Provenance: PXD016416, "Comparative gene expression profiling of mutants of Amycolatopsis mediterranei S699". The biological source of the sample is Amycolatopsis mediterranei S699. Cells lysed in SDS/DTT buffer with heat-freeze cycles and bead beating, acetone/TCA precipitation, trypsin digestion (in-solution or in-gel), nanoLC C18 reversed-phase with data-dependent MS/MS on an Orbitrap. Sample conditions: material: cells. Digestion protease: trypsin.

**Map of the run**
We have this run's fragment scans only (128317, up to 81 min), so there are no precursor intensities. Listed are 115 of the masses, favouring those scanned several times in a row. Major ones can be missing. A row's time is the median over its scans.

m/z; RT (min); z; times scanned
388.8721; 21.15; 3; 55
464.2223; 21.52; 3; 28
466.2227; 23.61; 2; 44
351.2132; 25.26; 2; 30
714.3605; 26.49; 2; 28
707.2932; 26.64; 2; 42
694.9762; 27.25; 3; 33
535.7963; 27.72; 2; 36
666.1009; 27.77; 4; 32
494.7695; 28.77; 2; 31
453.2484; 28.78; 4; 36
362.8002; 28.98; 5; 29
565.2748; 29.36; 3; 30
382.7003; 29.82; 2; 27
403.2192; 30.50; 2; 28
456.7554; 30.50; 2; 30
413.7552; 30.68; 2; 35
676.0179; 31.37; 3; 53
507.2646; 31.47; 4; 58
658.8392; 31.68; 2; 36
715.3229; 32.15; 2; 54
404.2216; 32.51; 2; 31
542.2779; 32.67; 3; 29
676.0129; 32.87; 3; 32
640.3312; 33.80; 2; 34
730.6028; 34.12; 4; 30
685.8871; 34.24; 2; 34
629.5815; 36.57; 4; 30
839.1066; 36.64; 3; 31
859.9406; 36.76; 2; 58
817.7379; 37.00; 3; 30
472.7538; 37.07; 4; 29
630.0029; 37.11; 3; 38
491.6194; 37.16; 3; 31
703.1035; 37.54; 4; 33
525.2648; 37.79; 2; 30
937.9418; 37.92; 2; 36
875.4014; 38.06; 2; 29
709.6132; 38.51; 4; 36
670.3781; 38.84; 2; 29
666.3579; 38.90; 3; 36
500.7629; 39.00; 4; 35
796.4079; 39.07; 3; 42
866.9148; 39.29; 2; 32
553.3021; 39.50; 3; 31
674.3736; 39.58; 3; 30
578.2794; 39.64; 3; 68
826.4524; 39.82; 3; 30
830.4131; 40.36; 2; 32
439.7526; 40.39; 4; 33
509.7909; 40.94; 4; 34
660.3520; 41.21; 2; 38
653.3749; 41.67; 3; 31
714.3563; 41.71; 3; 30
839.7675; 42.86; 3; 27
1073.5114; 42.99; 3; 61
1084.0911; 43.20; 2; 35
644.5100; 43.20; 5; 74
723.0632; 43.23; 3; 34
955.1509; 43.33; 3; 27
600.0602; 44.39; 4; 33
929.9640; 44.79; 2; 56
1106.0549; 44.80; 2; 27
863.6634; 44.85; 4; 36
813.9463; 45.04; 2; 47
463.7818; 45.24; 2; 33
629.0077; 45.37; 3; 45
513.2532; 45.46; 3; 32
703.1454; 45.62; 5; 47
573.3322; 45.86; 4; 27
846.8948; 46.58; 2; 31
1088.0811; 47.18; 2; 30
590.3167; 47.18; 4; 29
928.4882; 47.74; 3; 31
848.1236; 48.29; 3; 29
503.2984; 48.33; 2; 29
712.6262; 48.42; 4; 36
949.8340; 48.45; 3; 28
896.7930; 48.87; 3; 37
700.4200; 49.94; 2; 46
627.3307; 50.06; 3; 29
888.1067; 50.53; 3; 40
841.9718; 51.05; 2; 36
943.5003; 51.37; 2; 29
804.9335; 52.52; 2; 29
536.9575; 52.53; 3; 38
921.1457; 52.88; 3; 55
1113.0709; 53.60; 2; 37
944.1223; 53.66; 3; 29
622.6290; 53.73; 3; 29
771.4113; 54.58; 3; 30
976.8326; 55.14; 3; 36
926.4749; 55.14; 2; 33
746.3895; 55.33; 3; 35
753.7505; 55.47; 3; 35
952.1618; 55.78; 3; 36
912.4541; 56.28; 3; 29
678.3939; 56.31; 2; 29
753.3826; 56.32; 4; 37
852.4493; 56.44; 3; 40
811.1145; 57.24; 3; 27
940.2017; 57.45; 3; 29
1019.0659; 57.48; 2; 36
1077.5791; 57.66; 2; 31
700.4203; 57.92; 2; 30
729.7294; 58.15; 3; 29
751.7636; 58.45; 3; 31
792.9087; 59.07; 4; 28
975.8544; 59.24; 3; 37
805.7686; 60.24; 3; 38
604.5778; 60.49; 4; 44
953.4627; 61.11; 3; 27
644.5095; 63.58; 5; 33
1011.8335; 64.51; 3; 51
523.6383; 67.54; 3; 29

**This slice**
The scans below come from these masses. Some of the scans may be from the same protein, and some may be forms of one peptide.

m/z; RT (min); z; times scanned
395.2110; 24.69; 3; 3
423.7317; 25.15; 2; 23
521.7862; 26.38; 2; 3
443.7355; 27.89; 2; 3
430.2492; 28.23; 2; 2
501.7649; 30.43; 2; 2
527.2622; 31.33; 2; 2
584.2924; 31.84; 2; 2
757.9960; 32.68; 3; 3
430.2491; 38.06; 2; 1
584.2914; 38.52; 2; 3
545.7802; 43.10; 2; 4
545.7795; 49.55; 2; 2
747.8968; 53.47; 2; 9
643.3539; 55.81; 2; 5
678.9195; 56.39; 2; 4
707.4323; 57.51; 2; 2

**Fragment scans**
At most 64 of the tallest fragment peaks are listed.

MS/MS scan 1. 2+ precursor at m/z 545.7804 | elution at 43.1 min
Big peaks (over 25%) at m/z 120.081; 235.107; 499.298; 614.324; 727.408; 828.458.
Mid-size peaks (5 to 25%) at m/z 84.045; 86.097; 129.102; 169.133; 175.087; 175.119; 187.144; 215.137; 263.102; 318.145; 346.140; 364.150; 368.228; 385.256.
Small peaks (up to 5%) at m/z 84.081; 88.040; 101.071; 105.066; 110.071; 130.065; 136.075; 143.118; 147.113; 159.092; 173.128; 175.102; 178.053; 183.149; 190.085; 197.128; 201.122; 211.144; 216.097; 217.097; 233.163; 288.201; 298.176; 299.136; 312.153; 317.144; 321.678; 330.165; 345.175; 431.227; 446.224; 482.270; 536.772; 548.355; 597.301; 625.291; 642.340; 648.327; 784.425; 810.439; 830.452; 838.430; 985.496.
Candidates:
1. DFTLDNPIR | 0.99
Protein: Pup--protein ligase (pafA, A0A9R0NZE2)
Ion assignments:
86.097: imm. L/I
88.040: a(1)
120.081: imm. F
175.119: y(1)
183.149: PI-CO internal
187.144: TL-CO internal
197.128: TL-H2O internal
211.144: PI internal
215.137: TL internal
235.107: a(2)
263.102: b(2)
288.201: y(2)
312.153: TLD-H2O internal
330.165: TLD internal
346.140: b(3)-H2O
364.150: b(3)
368.228: y(3)-NH3
385.256: y(3)
482.270: y(4)-NH3
499.298: y(4)
536.772: precursor-H2O²⁺
597.301: y(5)-NH3
614.324: y(5)
727.408: y(6)
810.439: y(7)-H2O
828.458: y(7)

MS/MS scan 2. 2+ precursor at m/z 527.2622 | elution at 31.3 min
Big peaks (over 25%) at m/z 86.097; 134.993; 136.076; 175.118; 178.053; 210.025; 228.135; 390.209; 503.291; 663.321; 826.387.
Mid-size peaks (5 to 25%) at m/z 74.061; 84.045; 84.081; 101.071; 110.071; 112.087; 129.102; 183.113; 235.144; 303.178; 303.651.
Candidates:
1. GAVYC[Carbamidomethyl]LSQR | 0.99
Protein: Pup--protein ligase (pafA, A0A9R0NZE2)
Ion assignments:
84.045: imm. Q-NH3
86.097: imm. L/I
101.071: a(2)
112.087: imm. R-NH3
136.076: imm. Y
175.118: y(1)
228.135: b(3)
303.178: y(2)
390.209: y(3)
503.291: y(4)
663.321: y(5)
826.387: y(6)

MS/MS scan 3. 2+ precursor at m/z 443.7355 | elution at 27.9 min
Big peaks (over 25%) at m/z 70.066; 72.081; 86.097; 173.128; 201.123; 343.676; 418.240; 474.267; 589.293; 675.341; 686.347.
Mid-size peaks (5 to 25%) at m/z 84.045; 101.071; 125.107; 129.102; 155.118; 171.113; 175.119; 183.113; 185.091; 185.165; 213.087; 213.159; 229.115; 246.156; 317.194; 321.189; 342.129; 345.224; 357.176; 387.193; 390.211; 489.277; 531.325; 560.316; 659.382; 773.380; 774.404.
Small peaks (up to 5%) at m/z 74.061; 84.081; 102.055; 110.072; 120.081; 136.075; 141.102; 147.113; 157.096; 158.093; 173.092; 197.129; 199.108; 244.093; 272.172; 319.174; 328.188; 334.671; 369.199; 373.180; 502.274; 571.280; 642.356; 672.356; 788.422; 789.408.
Candidates:
1. LSPDEVAR | 0.99
Protein: Pup--protein ligase (pafA, A0A9R0NZE2)
Ion assignments:
70.066: imm. P
72.081: imm. V
84.045: imm. E-H2O
86.097: imm. L/I
102.055: imm. E
157.096: SP-CO internal
158.093: y(1)-NH3
171.113: VA internal
173.128: a(2)
175.119: y(1)
183.113: b(2)-H2O
185.091: SP internal
201.123: b(2)
213.087: PD internal
246.156: y(2)
334.671: y(6)-H2O²⁺
342.129: PDE internal
343.676: y(6)²⁺
345.224: y(3)
387.193: y(7)²⁺
474.267: y(4)
571.280: y(5)-H2O
589.293: y(5)
686.347: y(6)
773.380: y(7)
Likely co-fragmented peptide: VLDAVAGSR, charge 2, m/z 444.25; its peaks: b(2) 213.159, y(3) 319.174, b(3) 328.188, y(4) 390.211, y(5) 489.277, y(6) 560.316, y(7) 675.341, y(8) 788.422

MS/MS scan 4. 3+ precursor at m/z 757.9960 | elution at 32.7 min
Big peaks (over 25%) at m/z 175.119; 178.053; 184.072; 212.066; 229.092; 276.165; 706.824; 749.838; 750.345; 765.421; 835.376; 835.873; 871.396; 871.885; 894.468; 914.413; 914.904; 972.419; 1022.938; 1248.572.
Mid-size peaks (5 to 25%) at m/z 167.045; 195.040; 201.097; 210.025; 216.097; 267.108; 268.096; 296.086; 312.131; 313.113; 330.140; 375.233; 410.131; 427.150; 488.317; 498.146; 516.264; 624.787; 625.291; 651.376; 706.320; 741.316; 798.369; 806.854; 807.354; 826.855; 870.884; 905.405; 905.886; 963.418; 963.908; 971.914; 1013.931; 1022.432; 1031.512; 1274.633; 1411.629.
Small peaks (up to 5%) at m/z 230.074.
Candidates:
1. NNTDSAGNSYGC[Carbamidomethyl]HENYLVTR | 0.99
Protein: Pup--protein ligase (pafA, A0A9R0NZE2)
Ion assignments:
175.119: y(1)
201.097: a(2)
212.066: b(2)-NH3
216.097: NT internal
229.092: b(2)
267.108: HE internal
276.165: y(2)
312.131: b(3)-H2O
313.113: b(3)-NH3
330.140: b(3)
375.233: y(3)
427.150: b(4)-H2O
488.317: y(4)
516.264: y(8)²⁺
624.787: y(10)²⁺
625.291: y(10)²⁺ 13C
651.376: y(5)
706.320: y(11)²⁺
706.824: y(11)²⁺ 13C
741.316: y(12)-NH3²⁺
749.838: y(12)²⁺
750.345: y(12)²⁺ 13C
765.421: y(6)
806.854: y(13)²⁺
807.354: y(13)²⁺ 13C
826.855: y(14)-NH3²⁺
835.376: y(14)²⁺
835.873: y(14)²⁺ 13C
870.884: y(15)²⁺
894.468: y(7)
905.405: y(16)-H2O²⁺
905.886: y(16)-NH3²⁺
914.413: y(16)²⁺
963.418: y(17)-NH3²⁺
971.914: y(17)²⁺
1013.931: y(18)-NH3²⁺
1022.432: y(18)²⁺
1031.512: y(8)
1248.572: y(10)
1411.629: y(11)

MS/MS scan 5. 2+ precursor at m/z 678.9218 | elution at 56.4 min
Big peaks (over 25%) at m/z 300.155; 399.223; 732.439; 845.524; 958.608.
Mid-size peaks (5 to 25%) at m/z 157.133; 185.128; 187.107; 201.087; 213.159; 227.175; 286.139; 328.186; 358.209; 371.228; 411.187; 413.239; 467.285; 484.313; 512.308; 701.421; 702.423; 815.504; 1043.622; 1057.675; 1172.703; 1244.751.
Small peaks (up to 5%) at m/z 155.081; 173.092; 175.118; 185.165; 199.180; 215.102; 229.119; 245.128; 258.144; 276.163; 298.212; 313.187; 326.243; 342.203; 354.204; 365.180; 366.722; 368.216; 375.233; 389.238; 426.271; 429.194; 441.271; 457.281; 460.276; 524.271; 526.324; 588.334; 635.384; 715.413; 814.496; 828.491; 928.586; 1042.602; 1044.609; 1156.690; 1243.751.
Candidates:
1. IADVLLPFLVTR | 0.90
Protein: Pup--protein ligase (pafA, A0A9R0NZE2)
Ion assignments:
157.133: a(2)
175.118: y(1)
185.128: b(2)
185.165: VL-CO internal
187.107: DV-CO internal
199.180: LL-CO internal
213.159: VL internal
215.102: DV internal
227.175: LL internal
245.128: PF internal
276.163: y(2)
286.139: ADV internal
300.155: b(3)
326.243: VLL internal
328.186: DVL internal
358.209: y(3)-NH3
366.722: y(6)²⁺
371.228: a(4)
375.233: y(3)
399.223: b(4)
441.271: DVLL internal
457.281: PFLV internal
484.313: a(5)
512.308: b(5)
635.384: y(5)
715.413: y(6)-NH3
732.439: y(6)
828.491: y(7)-NH3
845.524: y(7)
958.608: y(8)
1057.675: y(9)
1172.703: y(10)
Likely co-fragmented peptide: EALDLILQAIEK, charge 2, m/z 678.39; its peaks: b(2) 201.087, y(3) 389.238, b(4) 429.194, y(4) 460.276, y(5) 588.334, y(6) 701.421, y(7) 814.496

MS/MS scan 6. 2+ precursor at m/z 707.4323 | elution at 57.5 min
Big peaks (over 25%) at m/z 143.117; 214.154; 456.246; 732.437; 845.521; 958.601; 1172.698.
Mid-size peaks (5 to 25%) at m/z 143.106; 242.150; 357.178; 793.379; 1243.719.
Relative to scan 5, the neutral mass is about 57.02 Da heavier. The peaks in common include that scan's y(6), y(7), y(8) and y(10). Shifted by that mass: scan 5's b(2) to 242.150, b(3) to 357.178, b(4) to 456.246.
Candidates:
1. [Carbamidomethyl]-IADVLLPFLVTR | 0.75
2. something else | 0.25
Protein: Pup--protein ligase (pafA, A0A9R0NZE2), if the peptide is right
Ion assignments:
143.117: a(1)
214.154: a(2)
242.150: b(2)
357.178: b(3)
456.246: b(4)
732.437: y(6)
845.521: y(7)
958.601: y(8)
1172.698: y(10)
1243.719: y(11)

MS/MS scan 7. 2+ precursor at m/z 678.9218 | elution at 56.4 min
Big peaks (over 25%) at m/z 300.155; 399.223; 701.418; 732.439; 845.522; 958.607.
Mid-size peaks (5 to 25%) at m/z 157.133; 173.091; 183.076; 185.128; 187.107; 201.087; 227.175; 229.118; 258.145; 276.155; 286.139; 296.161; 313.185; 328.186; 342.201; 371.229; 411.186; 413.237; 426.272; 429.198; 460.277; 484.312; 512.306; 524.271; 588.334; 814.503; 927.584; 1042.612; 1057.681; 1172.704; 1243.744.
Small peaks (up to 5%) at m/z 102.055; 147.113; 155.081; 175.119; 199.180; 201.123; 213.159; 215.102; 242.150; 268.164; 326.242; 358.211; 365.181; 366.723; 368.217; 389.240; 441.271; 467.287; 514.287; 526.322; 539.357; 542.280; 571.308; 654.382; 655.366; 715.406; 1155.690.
The same precursor as scan 5 and at about the same time. Recurring here: scan 5's b(5), y(1), y(6), y(6)²⁺, y(7), y(8), y(9) and y(10).
Candidates:
1. IADVLLPFLVTR | 0.90
Protein: Pup--protein ligase (pafA, A0A9R0NZE2)
Ion assignments:
157.133: a(2)
175.119: y(1)
185.128: b(2)
187.107: DV-CO internal
199.180: LL-CO internal
201.123: VT internal
213.159: VL internal
215.102: DV internal
227.175: LL internal
286.139: ADV internal
300.155: b(3)
326.242: VLL internal
328.186: DVL internal
358.211: y(3)-NH3
366.723: y(6)²⁺
371.229: a(4)
399.223: b(4)
441.271: DVLL internal
484.312: a(5)
512.306: b(5)
715.406: y(6)-NH3
732.439: y(6)
845.522: y(7)
958.607: y(8)
1057.681: y(9)
1172.704: y(10)
1243.744: y(11)
Likely co-fragmented peptide: EALDLILQAIEK, charge 2, m/z 678.39; its peaks: y(1) 147.113, b(2) 201.087, y(2) 276.155, y(3) 389.240, b(4) 429.198, y(4) 460.277, b(5) 542.280, y(5) 588.334, b(6) 655.366, y(6) 701.418, y(7) 814.503, y(8) 927.584, y(9) 1042.612, y(10) 1155.690

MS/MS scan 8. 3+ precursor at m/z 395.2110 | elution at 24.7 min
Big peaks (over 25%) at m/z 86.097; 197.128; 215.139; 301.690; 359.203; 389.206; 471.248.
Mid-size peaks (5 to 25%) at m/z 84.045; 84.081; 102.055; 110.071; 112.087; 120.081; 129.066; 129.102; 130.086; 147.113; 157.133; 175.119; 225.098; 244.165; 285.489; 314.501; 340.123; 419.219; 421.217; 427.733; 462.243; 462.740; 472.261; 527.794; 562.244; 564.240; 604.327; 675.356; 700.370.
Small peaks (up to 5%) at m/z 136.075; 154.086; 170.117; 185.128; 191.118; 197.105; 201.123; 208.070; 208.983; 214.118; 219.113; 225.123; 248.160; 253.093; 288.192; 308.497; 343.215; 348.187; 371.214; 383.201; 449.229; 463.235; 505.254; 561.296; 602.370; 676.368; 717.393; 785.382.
Candidates:
1. EISHDLTGRR | 0.99
Protein: Pup--protein ligase (pafA, A0A9R0NZE2)
Ion assignments:
84.045: imm. E-H2O
86.097: imm. L/I
102.055: a(1)
110.071: imm. H
112.087: imm. R-NH3
175.119: y(1)
201.123: IS internal
215.139: a(2)
225.098: SH internal
225.123: b(2)-H2O
253.093: HD internal
285.489: y(7)³⁺
301.690: y(5)²⁺
314.501: y(8)³⁺
340.123: SHD internal
359.203: y(6)²⁺
371.214: y(3)-NH3
389.206: precursor-H2O³⁺
419.219: y(7)-NH3²⁺
427.733: y(7)²⁺
462.243: y(8)-H2O²⁺
462.740: y(8)-NH3²⁺
471.248: y(8)²⁺
472.261: y(4)-NH3
505.254: b(9)²⁺
527.794: y(9)²⁺
564.240: b(5)-H2O
602.370: y(5)
700.370: y(6)-NH3
717.393: y(6)

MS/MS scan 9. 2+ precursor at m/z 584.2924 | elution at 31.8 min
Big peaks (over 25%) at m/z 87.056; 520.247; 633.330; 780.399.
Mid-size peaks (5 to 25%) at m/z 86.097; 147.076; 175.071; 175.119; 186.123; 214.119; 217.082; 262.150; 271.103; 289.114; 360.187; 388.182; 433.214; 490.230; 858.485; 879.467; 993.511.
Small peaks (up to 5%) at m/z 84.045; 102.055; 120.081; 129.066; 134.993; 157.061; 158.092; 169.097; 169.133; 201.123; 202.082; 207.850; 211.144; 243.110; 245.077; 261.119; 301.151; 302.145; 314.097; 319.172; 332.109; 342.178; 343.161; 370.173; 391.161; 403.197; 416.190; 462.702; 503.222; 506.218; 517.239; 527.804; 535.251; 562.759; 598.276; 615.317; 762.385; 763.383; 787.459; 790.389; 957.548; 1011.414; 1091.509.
Candidates:
1. SSNVFLSNGSR | 0.99
Protein: Pup--protein ligase (pafA, A0A9R0NZE2)
Ion assignments:
86.097: imm. L/I
87.056: imm. N
120.081: imm. F
147.076: a(2)
157.061: b(2)-H2O
158.092: y(1)-NH3
175.071: b(2)
175.119: y(1)
186.123: NV-CO internal
201.123: LS internal
202.082: SN internal
214.119: NV internal
261.119: a(3)
262.150: y(2)
271.103: b(3)-H2O
289.114: b(3)
301.151: SNV internal
302.145: y(3)-NH3
319.172: y(3)
360.187: a(4)
370.173: b(4)-H2O
388.182: b(4)
416.190: y(4)-NH3
433.214: y(4)
503.222: y(5)-NH3
517.239: b(5)-H2O
520.247: y(5)
535.251: b(5)
615.317: y(6)-H2O
633.330: y(6)
762.385: y(7)-H2O
780.399: y(7)
879.467: y(8)
993.511: y(9)

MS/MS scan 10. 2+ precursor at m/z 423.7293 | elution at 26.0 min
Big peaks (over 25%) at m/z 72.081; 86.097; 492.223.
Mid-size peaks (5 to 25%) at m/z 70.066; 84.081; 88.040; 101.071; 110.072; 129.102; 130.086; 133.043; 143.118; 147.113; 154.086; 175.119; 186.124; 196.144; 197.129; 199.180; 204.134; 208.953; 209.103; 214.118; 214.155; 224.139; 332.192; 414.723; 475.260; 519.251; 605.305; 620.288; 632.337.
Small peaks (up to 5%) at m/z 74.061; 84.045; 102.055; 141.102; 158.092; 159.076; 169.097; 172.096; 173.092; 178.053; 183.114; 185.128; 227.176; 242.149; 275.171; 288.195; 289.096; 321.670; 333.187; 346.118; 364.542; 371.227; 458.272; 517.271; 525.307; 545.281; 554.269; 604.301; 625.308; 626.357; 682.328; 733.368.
Candidates:
1. QLIC[Carbamidomethyl]GAGK | 0.99
Protein: Pup--protein ligase (pafA, A0A9R0NZE2)
Ion assignments:
84.045: imm. Q-NH3
84.081: imm. K-NH3
86.097: imm. L/I
101.071: a(1)
129.102: y(1)-H2O
130.086: y(1)-NH3
133.043: imm. C(cam)
147.113: y(1)
186.124: y(2)-H2O
199.180: LI-CO internal
204.134: y(2)
214.155: a(2)
224.139: b(2)-H2O
227.176: LI internal
242.149: b(2)
275.171: y(3)
289.096: C[Carbamidomethyl]GA internal
332.192: y(4)
346.118: C[Carbamidomethyl]GAG internal
414.723: precursor-H2O²⁺
492.223: y(5)
554.269: b(5)-H2O
605.305: y(6)
625.308: b(6)-H2O
682.328: b(7)-H2O

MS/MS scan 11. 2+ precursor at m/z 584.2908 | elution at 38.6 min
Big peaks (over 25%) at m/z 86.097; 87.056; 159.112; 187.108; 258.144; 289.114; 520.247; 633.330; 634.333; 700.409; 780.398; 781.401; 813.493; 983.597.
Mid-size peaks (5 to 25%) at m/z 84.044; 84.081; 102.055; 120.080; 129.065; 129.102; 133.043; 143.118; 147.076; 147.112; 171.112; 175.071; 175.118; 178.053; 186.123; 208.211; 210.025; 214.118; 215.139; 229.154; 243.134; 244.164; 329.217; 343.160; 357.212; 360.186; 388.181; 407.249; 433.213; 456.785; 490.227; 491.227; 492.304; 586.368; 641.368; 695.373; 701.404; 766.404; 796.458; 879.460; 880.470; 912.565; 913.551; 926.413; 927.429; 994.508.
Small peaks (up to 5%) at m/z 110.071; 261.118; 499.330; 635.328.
The same precursor as scan 9, but 7 min later. Recurring here: that scan's b(3), b(4), y(1), y(4), y(5), y(6), y(7) and y(8).
Candidates:
1. SSNVFLSNGSR | 0.99
Protein: Pup--protein ligase (pafA, A0A9R0NZE2)
Ion assignments:
86.097: imm. L/I
87.056: imm. N
120.080: imm. F
147.076: a(2)
175.071: b(2)
175.118: y(1)
261.118: a(3)
289.114: b(3)
360.186: a(4)
388.181: b(4)
433.213: y(4)
520.247: y(5)
633.330: y(6)
780.398: y(7)
879.460: y(8)

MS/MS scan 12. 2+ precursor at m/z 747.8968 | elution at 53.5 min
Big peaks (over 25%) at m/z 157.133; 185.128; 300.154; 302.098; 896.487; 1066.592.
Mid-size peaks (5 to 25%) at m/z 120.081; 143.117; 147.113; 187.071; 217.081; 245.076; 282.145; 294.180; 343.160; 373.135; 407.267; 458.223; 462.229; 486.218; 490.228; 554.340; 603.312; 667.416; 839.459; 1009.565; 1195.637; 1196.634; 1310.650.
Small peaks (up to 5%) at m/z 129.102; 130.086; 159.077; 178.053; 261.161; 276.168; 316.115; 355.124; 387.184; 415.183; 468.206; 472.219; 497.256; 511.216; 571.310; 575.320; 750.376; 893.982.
Candidates:
1. LADEGIGGDIFLFK | 0.99
Protein: Pup--protein ligase (pafA, A0A9R0NZE2)
Ion assignments:
120.081: imm. F
129.102: y(1)-H2O
130.086: y(1)-NH3
147.113: y(1)
157.133: a(2)
159.077: AD-CO internal
185.128: b(2)
187.071: AD internal
217.081: DE-CO internal
245.076: DE internal
261.161: IF internal
276.168: y(2)-H2O
282.145: b(3)-H2O
294.180: y(2)
300.154: b(3)
302.098: DEG internal
316.115: ADE internal
343.160: IGGD internal
373.135: ADEG internal
407.267: y(3)
415.183: DEGI internal
458.223: a(5)
468.206: b(5)-H2O
486.218: b(5)
554.340: y(4)
667.416: y(5)
839.459: y(7)
896.487: y(8)
1009.565: y(9)
1066.592: y(10)
1195.637: y(11)
1196.634: y(11) 13C
1310.650: y(12)

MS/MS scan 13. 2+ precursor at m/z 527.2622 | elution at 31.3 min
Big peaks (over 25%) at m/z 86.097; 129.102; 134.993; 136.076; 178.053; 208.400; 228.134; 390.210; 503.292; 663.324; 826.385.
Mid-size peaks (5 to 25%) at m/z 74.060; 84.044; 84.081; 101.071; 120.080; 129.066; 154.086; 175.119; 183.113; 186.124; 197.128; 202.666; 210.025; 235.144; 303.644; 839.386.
The same precursor as scan 2 and at about the same time. The peaks in common include scan 2's b(3), y(1), y(3), y(4), y(5) and y(6).
Candidates:
1. GAVYC[Carbamidomethyl]LSQR | 0.99
Protein: Pup--protein ligase (pafA, A0A9R0NZE2)
Ion assignments:
84.044: imm. Q-NH3
86.097: imm. L/I
101.071: a(2)
129.066: b(2)
136.076: imm. Y
175.119: y(1)
228.134: b(3)
390.210: y(3)
503.292: y(4)
663.324: y(5)
826.385: y(6)

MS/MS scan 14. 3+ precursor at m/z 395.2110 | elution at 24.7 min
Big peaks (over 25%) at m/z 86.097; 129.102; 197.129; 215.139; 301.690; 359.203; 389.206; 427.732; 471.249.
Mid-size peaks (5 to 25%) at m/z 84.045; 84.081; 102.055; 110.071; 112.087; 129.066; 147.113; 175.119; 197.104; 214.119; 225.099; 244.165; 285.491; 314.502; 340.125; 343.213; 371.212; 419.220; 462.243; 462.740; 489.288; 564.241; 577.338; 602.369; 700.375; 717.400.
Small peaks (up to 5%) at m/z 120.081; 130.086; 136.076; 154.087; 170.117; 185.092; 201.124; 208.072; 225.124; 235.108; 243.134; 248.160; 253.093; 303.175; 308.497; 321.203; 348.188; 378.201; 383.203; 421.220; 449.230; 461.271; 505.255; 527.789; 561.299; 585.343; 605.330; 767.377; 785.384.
Same precursor as scan 8 and at about the same time. Recurring here: that scan's y(5)²⁺, y(6), y(6)²⁺, y(7)²⁺, y(7)³⁺, y(8)²⁺, y(8)³⁺ and y(9)²⁺.
Candidates:
1. EISHDLTGRR | 0.99
Protein: Pup--protein ligase (pafA, A0A9R0NZE2)
Ion assignments:
84.045: imm. E-H2O
86.097: imm. L/I
102.055: a(1)
110.071: imm. H
112.087: imm. R-NH3
175.119: y(1)
197.104: SH-CO internal
201.124: IS internal
215.139: a(2)
225.099: SH internal
225.124: b(2)-H2O
243.134: b(2)
253.093: HD internal
285.491: y(7)³⁺
301.690: y(5)²⁺
314.502: y(8)³⁺
340.125: SHD internal
359.203: y(6)²⁺
371.212: y(3)-NH3
389.206: precursor-H2O³⁺
419.220: y(7)-NH3²⁺
427.732: y(7)²⁺
462.243: y(8)-H2O²⁺
462.740: y(8)-NH3²⁺
471.249: y(8)²⁺
489.288: y(4)
505.255: b(9)²⁺
527.789: y(9)²⁺
564.241: b(5)-H2O
585.343: y(5)-NH3
602.369: y(5)
700.375: y(6)-NH3
717.400: y(6)

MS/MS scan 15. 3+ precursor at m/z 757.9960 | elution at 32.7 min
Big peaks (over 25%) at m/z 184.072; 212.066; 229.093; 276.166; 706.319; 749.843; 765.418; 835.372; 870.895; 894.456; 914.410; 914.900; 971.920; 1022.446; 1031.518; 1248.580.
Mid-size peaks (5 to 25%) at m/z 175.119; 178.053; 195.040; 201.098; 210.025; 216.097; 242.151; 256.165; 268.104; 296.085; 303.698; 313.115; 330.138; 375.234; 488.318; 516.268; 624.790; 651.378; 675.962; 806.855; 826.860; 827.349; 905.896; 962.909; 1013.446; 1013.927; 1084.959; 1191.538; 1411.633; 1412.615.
Same precursor as scan 4 and at about the same time. The peaks in common include that scan's y(11)²⁺, y(12)²⁺, y(13)²⁺, y(14)²⁺, y(15)²⁺, y(16)²⁺, y(17)²⁺ and y(18)²⁺.
Candidates:
1. NNTDSAGNSYGC[Carbamidomethyl]HENYLVTR | 0.99
Protein: Pup--protein ligase (pafA, A0A9R0NZE2)
Ion assignments:
175.119: y(1)
201.098: a(2)
212.066: b(2)-NH3
216.097: NT internal
229.093: b(2)
276.166: y(2)
313.115: b(3)-NH3
330.138: b(3)
375.234: y(3)
488.318: y(4)
516.268: y(8)²⁺
624.790: y(10)²⁺
651.378: y(5)
706.319: y(11)²⁺
749.843: y(12)²⁺
765.418: y(6)
806.855: y(13)²⁺
826.860: y(14)-NH3²⁺
835.372: y(14)²⁺
870.895: y(15)²⁺
894.456: y(7)
905.896: y(16)-NH3²⁺
914.410: y(16)²⁺
962.909: y(17)-H2O²⁺
971.920: y(17)²⁺
1013.446: y(18)-H2O²⁺
1013.927: y(18)-NH3²⁺
1022.446: y(18)²⁺
1031.518: y(8)
1191.538: y(9)
1248.580: y(10)
1411.633: y(11)

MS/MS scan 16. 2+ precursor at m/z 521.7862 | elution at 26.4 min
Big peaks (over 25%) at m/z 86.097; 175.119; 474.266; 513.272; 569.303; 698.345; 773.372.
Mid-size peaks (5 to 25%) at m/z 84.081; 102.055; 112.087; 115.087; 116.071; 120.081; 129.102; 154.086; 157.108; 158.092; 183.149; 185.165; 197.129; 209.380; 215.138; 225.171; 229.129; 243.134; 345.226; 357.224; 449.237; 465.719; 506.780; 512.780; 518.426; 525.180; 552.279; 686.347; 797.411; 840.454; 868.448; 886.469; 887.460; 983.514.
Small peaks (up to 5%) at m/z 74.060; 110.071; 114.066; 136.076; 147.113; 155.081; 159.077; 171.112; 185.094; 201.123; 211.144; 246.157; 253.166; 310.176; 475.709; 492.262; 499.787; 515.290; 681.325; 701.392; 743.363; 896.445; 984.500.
Against scan 3, this peptide measures about 156.10 Da heavier. The peaks in common include that scan's y(1), y(2), y(3), y(4), y(6) and y(7). Shifted by that mass: that scan's b(2) to 357.224 (b(3) here).
Candidates:
1. RLSPDEVAR | 0.99
Protein: Pup--protein ligase (pafA, A0A9R0NZE2)
Ion assignments:
86.097: imm. L/I
102.055: imm. E
112.087: imm. R-NH3
157.108: y(1)-H2O
158.092: y(1)-NH3
171.112: VA internal
175.119: y(1)
201.123: LS internal
229.129: y(2)-NH3
246.157: y(2)
253.166: b(2)-NH3
345.226: y(3)
357.224: b(3)
474.266: y(4)
512.780: precursor-H2O²⁺
513.272: precursor-NH3²⁺
552.279: b(5)-NH3
569.303: b(5)
681.325: b(6)-NH3
686.347: y(6)
698.345: b(6)
773.372: y(7)
797.411: b(7)
840.454: a(8)
868.448: b(8)
886.469: y(8)

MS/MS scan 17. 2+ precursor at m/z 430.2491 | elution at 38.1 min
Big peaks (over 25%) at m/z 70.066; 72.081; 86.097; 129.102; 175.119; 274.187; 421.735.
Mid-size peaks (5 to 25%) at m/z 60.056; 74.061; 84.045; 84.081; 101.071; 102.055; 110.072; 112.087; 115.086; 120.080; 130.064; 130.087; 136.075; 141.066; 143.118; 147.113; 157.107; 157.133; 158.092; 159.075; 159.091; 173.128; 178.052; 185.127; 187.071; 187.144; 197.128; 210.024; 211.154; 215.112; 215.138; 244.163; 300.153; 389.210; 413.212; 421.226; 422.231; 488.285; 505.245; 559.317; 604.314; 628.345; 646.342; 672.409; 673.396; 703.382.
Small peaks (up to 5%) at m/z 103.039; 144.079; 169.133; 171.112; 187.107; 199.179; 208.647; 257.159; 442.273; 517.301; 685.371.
Candidates:
1. RVVSWGR | 0.99
Protein: Pup--protein ligase (pafA, A0A9R0NZE2)
Ion assignments:
72.081: imm. V
112.087: imm. R-NH3
157.107: y(1)-H2O
158.092: y(1)-NH3
159.091: imm. W
175.119: y(1)
215.112: y(2)-NH3
421.735: precursor-NH3²⁺
442.273: b(4)
505.245: y(4)
604.314: y(5)
628.345: b(5)
685.371: b(6)
703.382: y(6)

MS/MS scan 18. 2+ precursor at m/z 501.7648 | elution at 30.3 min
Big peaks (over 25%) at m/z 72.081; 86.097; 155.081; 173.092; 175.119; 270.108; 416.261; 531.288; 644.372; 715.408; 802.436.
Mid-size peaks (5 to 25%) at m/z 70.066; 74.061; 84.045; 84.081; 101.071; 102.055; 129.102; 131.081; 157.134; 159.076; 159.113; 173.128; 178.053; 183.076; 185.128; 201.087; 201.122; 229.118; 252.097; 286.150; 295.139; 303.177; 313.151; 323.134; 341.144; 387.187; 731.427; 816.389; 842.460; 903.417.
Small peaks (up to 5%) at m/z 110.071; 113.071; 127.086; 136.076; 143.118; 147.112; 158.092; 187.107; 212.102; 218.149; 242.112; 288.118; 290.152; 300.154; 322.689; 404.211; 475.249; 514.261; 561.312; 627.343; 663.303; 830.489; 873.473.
Candidates:
1. EASALDIQR | 0.99
Protein: Pup--protein ligase (pafA, A0A9R0NZE2)
Ion assignments:
84.045: imm. E-H2O
86.097: imm. L/I
101.071: imm. Q
102.055: a(1)
131.081: AS-CO internal
157.134: AL-CO internal
158.092: y(1)-NH3
159.076: AS internal
173.092: a(2)
175.119: y(1)
183.076: b(2)-H2O
185.128: AL internal
201.087: b(2)
201.122: LD-CO internal
229.118: LD internal
270.108: b(3)-H2O
286.150: y(2)-NH3
288.118: b(3)
300.154: ALD internal
303.177: y(2)
322.689: y(5)²⁺
341.144: b(4)-H2O
387.187: SALD internal
416.261: y(3)
514.261: y(4)-NH3
531.288: y(4)
627.343: y(5)-NH3
644.372: y(5)
715.408: y(6)
802.436: y(7)
873.473: y(8)

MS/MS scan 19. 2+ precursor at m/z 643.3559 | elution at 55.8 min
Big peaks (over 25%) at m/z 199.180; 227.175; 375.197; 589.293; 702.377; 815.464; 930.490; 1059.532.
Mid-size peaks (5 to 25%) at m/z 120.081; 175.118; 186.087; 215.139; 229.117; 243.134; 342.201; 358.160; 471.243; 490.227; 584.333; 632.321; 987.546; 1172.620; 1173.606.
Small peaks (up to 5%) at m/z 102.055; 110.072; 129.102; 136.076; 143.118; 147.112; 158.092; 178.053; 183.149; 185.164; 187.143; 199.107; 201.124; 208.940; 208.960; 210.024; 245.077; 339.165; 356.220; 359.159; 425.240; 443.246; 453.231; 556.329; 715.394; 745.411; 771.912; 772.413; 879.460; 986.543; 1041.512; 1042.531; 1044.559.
Candidates:
1. ILEDLLVDAER | 0.99
Protein: Pup--protein ligase (pafA, A0A9R0NZE2)
Ion assignments:
102.055: imm. E
158.092: y(1)-NH3
175.118: y(1)
199.180: a(2)
201.124: DL-CO internal
215.139: LE-CO internal
227.175: b(2)
229.117: DL internal
243.134: LE internal
245.077: ED internal
342.201: DLL internal
356.220: b(3)
358.160: LED internal
375.197: y(3)
453.231: b(4)-H2O
471.243: b(4)
490.227: y(4)
584.333: b(5)
589.293: y(5)
702.377: y(6)
815.464: y(7)
930.490: y(8)
1041.512: y(9)-H2O
1059.532: y(9)
1172.620: y(10)

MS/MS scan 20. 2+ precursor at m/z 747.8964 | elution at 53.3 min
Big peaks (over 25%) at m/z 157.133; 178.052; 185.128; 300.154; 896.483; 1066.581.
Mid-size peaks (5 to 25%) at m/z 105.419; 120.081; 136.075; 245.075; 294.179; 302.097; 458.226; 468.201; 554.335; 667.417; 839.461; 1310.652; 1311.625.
The same precursor as scan 12 and at about the same time. The peaks in common include that scan's b(3), y(2), y(4), y(5), y(7), y(8), y(10) and y(12).
Candidates:
1. LADEGIGGDIFLFK | 0.99
Protein: Pup--protein ligase (pafA, A0A9R0NZE2)
Ion assignments:
120.081: imm. F
157.133: a(2)
185.128: b(2)
245.075: DE internal
294.179: y(2)
300.154: b(3)
302.097: DEG internal
468.201: b(5)-H2O
554.335: y(4)
667.417: y(5)
839.461: y(7)
896.483: y(8)
1066.581: y(10)
1310.652: y(12)

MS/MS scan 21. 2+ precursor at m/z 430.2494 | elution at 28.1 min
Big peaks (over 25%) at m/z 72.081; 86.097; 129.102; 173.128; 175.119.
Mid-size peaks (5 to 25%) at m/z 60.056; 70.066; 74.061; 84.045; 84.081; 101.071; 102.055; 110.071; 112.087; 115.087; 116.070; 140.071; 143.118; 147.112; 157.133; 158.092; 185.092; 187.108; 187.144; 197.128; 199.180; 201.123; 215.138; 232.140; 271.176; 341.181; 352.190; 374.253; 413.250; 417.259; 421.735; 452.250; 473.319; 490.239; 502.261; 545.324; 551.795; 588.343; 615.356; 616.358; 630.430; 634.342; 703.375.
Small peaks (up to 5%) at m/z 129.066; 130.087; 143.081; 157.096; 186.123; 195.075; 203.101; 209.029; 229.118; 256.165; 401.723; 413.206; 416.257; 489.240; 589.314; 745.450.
Candidates:
1. RVVSWGR | 0.90
Protein: Pup--protein ligase (pafA, A0A9R0NZE2)
Ion assignments:
72.081: imm. V
112.087: imm. R-NH3
158.092: y(1)-NH3
175.119: y(1)
232.140: y(2)
421.735: precursor-NH3²⁺
703.375: y(6)

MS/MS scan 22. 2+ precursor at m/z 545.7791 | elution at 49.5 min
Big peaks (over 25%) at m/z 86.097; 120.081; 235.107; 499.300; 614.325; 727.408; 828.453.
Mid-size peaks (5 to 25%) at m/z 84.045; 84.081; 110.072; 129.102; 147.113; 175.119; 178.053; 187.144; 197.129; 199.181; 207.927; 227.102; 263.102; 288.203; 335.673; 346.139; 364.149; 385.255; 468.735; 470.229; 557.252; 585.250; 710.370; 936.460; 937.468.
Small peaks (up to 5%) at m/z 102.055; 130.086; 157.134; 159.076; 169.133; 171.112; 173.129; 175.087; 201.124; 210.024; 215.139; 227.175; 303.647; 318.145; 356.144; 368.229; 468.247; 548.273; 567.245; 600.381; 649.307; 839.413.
Same precursor as scan 1, but 6 min later. The peaks in common include that scan's b(3), y(1), y(2), y(3), y(4), y(5), y(6) and y(7).
Candidates:
1. DFTLDNPIR | 0.99
Protein: Pup--protein ligase (pafA, A0A9R0NZE2)
Ion assignments:
86.097: imm. L/I
120.081: imm. F
175.119: y(1)
187.144: TL-CO internal
197.129: TL-H2O internal
215.139: TL internal
235.107: a(2)
263.102: b(2)
288.203: y(2)
346.139: b(3)-H2O
364.149: b(3)
368.229: y(3)-NH3
385.255: y(3)
499.300: y(4)
614.325: y(5)
727.408: y(6)
828.453: y(7)

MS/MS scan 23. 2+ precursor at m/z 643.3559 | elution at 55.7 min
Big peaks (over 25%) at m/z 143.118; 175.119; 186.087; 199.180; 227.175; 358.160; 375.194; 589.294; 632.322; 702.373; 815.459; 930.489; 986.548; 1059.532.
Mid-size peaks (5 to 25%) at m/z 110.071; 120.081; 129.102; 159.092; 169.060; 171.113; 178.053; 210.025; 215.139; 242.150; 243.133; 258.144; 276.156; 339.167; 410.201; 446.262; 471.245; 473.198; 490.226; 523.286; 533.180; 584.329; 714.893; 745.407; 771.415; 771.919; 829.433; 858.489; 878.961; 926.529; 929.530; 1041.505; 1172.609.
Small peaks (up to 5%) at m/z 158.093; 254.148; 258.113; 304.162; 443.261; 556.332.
The same precursor as scan 19 and at about the same time. The peaks in common include that scan's y(1), y(4), y(5), y(6), y(7), y(8), y(9) and y(10).
Candidates:
1. ILEDLLVDAER | 0.99
Protein: Pup--protein ligase (pafA, A0A9R0NZE2)
Ion assignments:
158.093: y(1)-NH3
175.119: y(1)
199.180: a(2)
215.139: LE-CO internal
227.175: b(2)
243.133: LE internal
304.162: y(2)
358.160: LED internal
471.245: b(4)
473.198: y(4)-NH3
490.226: y(4)
556.332: a(5)
584.329: b(5)
589.294: y(5)
702.373: y(6)
815.459: y(7)
930.489: y(8)
1059.532: y(9)
1172.609: y(10)

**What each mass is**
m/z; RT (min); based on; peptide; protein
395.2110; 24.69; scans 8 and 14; EISHDLTGRR; pafA
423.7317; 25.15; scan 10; QLIC[Carbamidomethyl]GAGK; pafA
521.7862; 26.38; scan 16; RLSPDEVAR; pafA
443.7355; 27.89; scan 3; LSPDEVAR; pafA
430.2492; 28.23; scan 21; RVVSWGR; pafA
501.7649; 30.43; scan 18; EASALDIQR; pafA
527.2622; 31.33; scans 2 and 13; GAVYC[Carbamidomethyl]LSQR; pafA
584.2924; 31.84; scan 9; SSNVFLSNGSR; pafA
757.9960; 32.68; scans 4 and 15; NNTDSAGNSYGC[Carbamidomethyl]HENYLVTR; pafA
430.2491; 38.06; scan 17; RVVSWGR; pafA
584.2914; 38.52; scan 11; SSNVFLSNGSR; pafA
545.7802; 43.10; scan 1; DFTLDNPIR; pafA
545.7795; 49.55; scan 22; DFTLDNPIR; pafA
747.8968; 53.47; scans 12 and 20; LADEGIGGDIFLFK; pafA
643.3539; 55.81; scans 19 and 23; ILEDLLVDAER; pafA
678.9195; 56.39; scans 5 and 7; IADVLLPFLVTR; pafA
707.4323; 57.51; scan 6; [Carbamidomethyl]-IADVLLPFLVTR (uncertain); pafA, if the peptide is right

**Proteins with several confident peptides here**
- Scans 1, 2, 3, 4, 5, 7, 8, 9, 10, 11, 12, 13, 14, 15, 16, 17, 18, 19, 20, 21, 22 and 23: 13 peptides of Pup--protein ligase (pafA, A0A9R0NZE2). These scans cover residues 23-31, 36-53, 85-95, 97-130, 137-156, 163-171, 242-250, 254-263 and 272-280 of its 452 residues. Scan 6 may belong here too.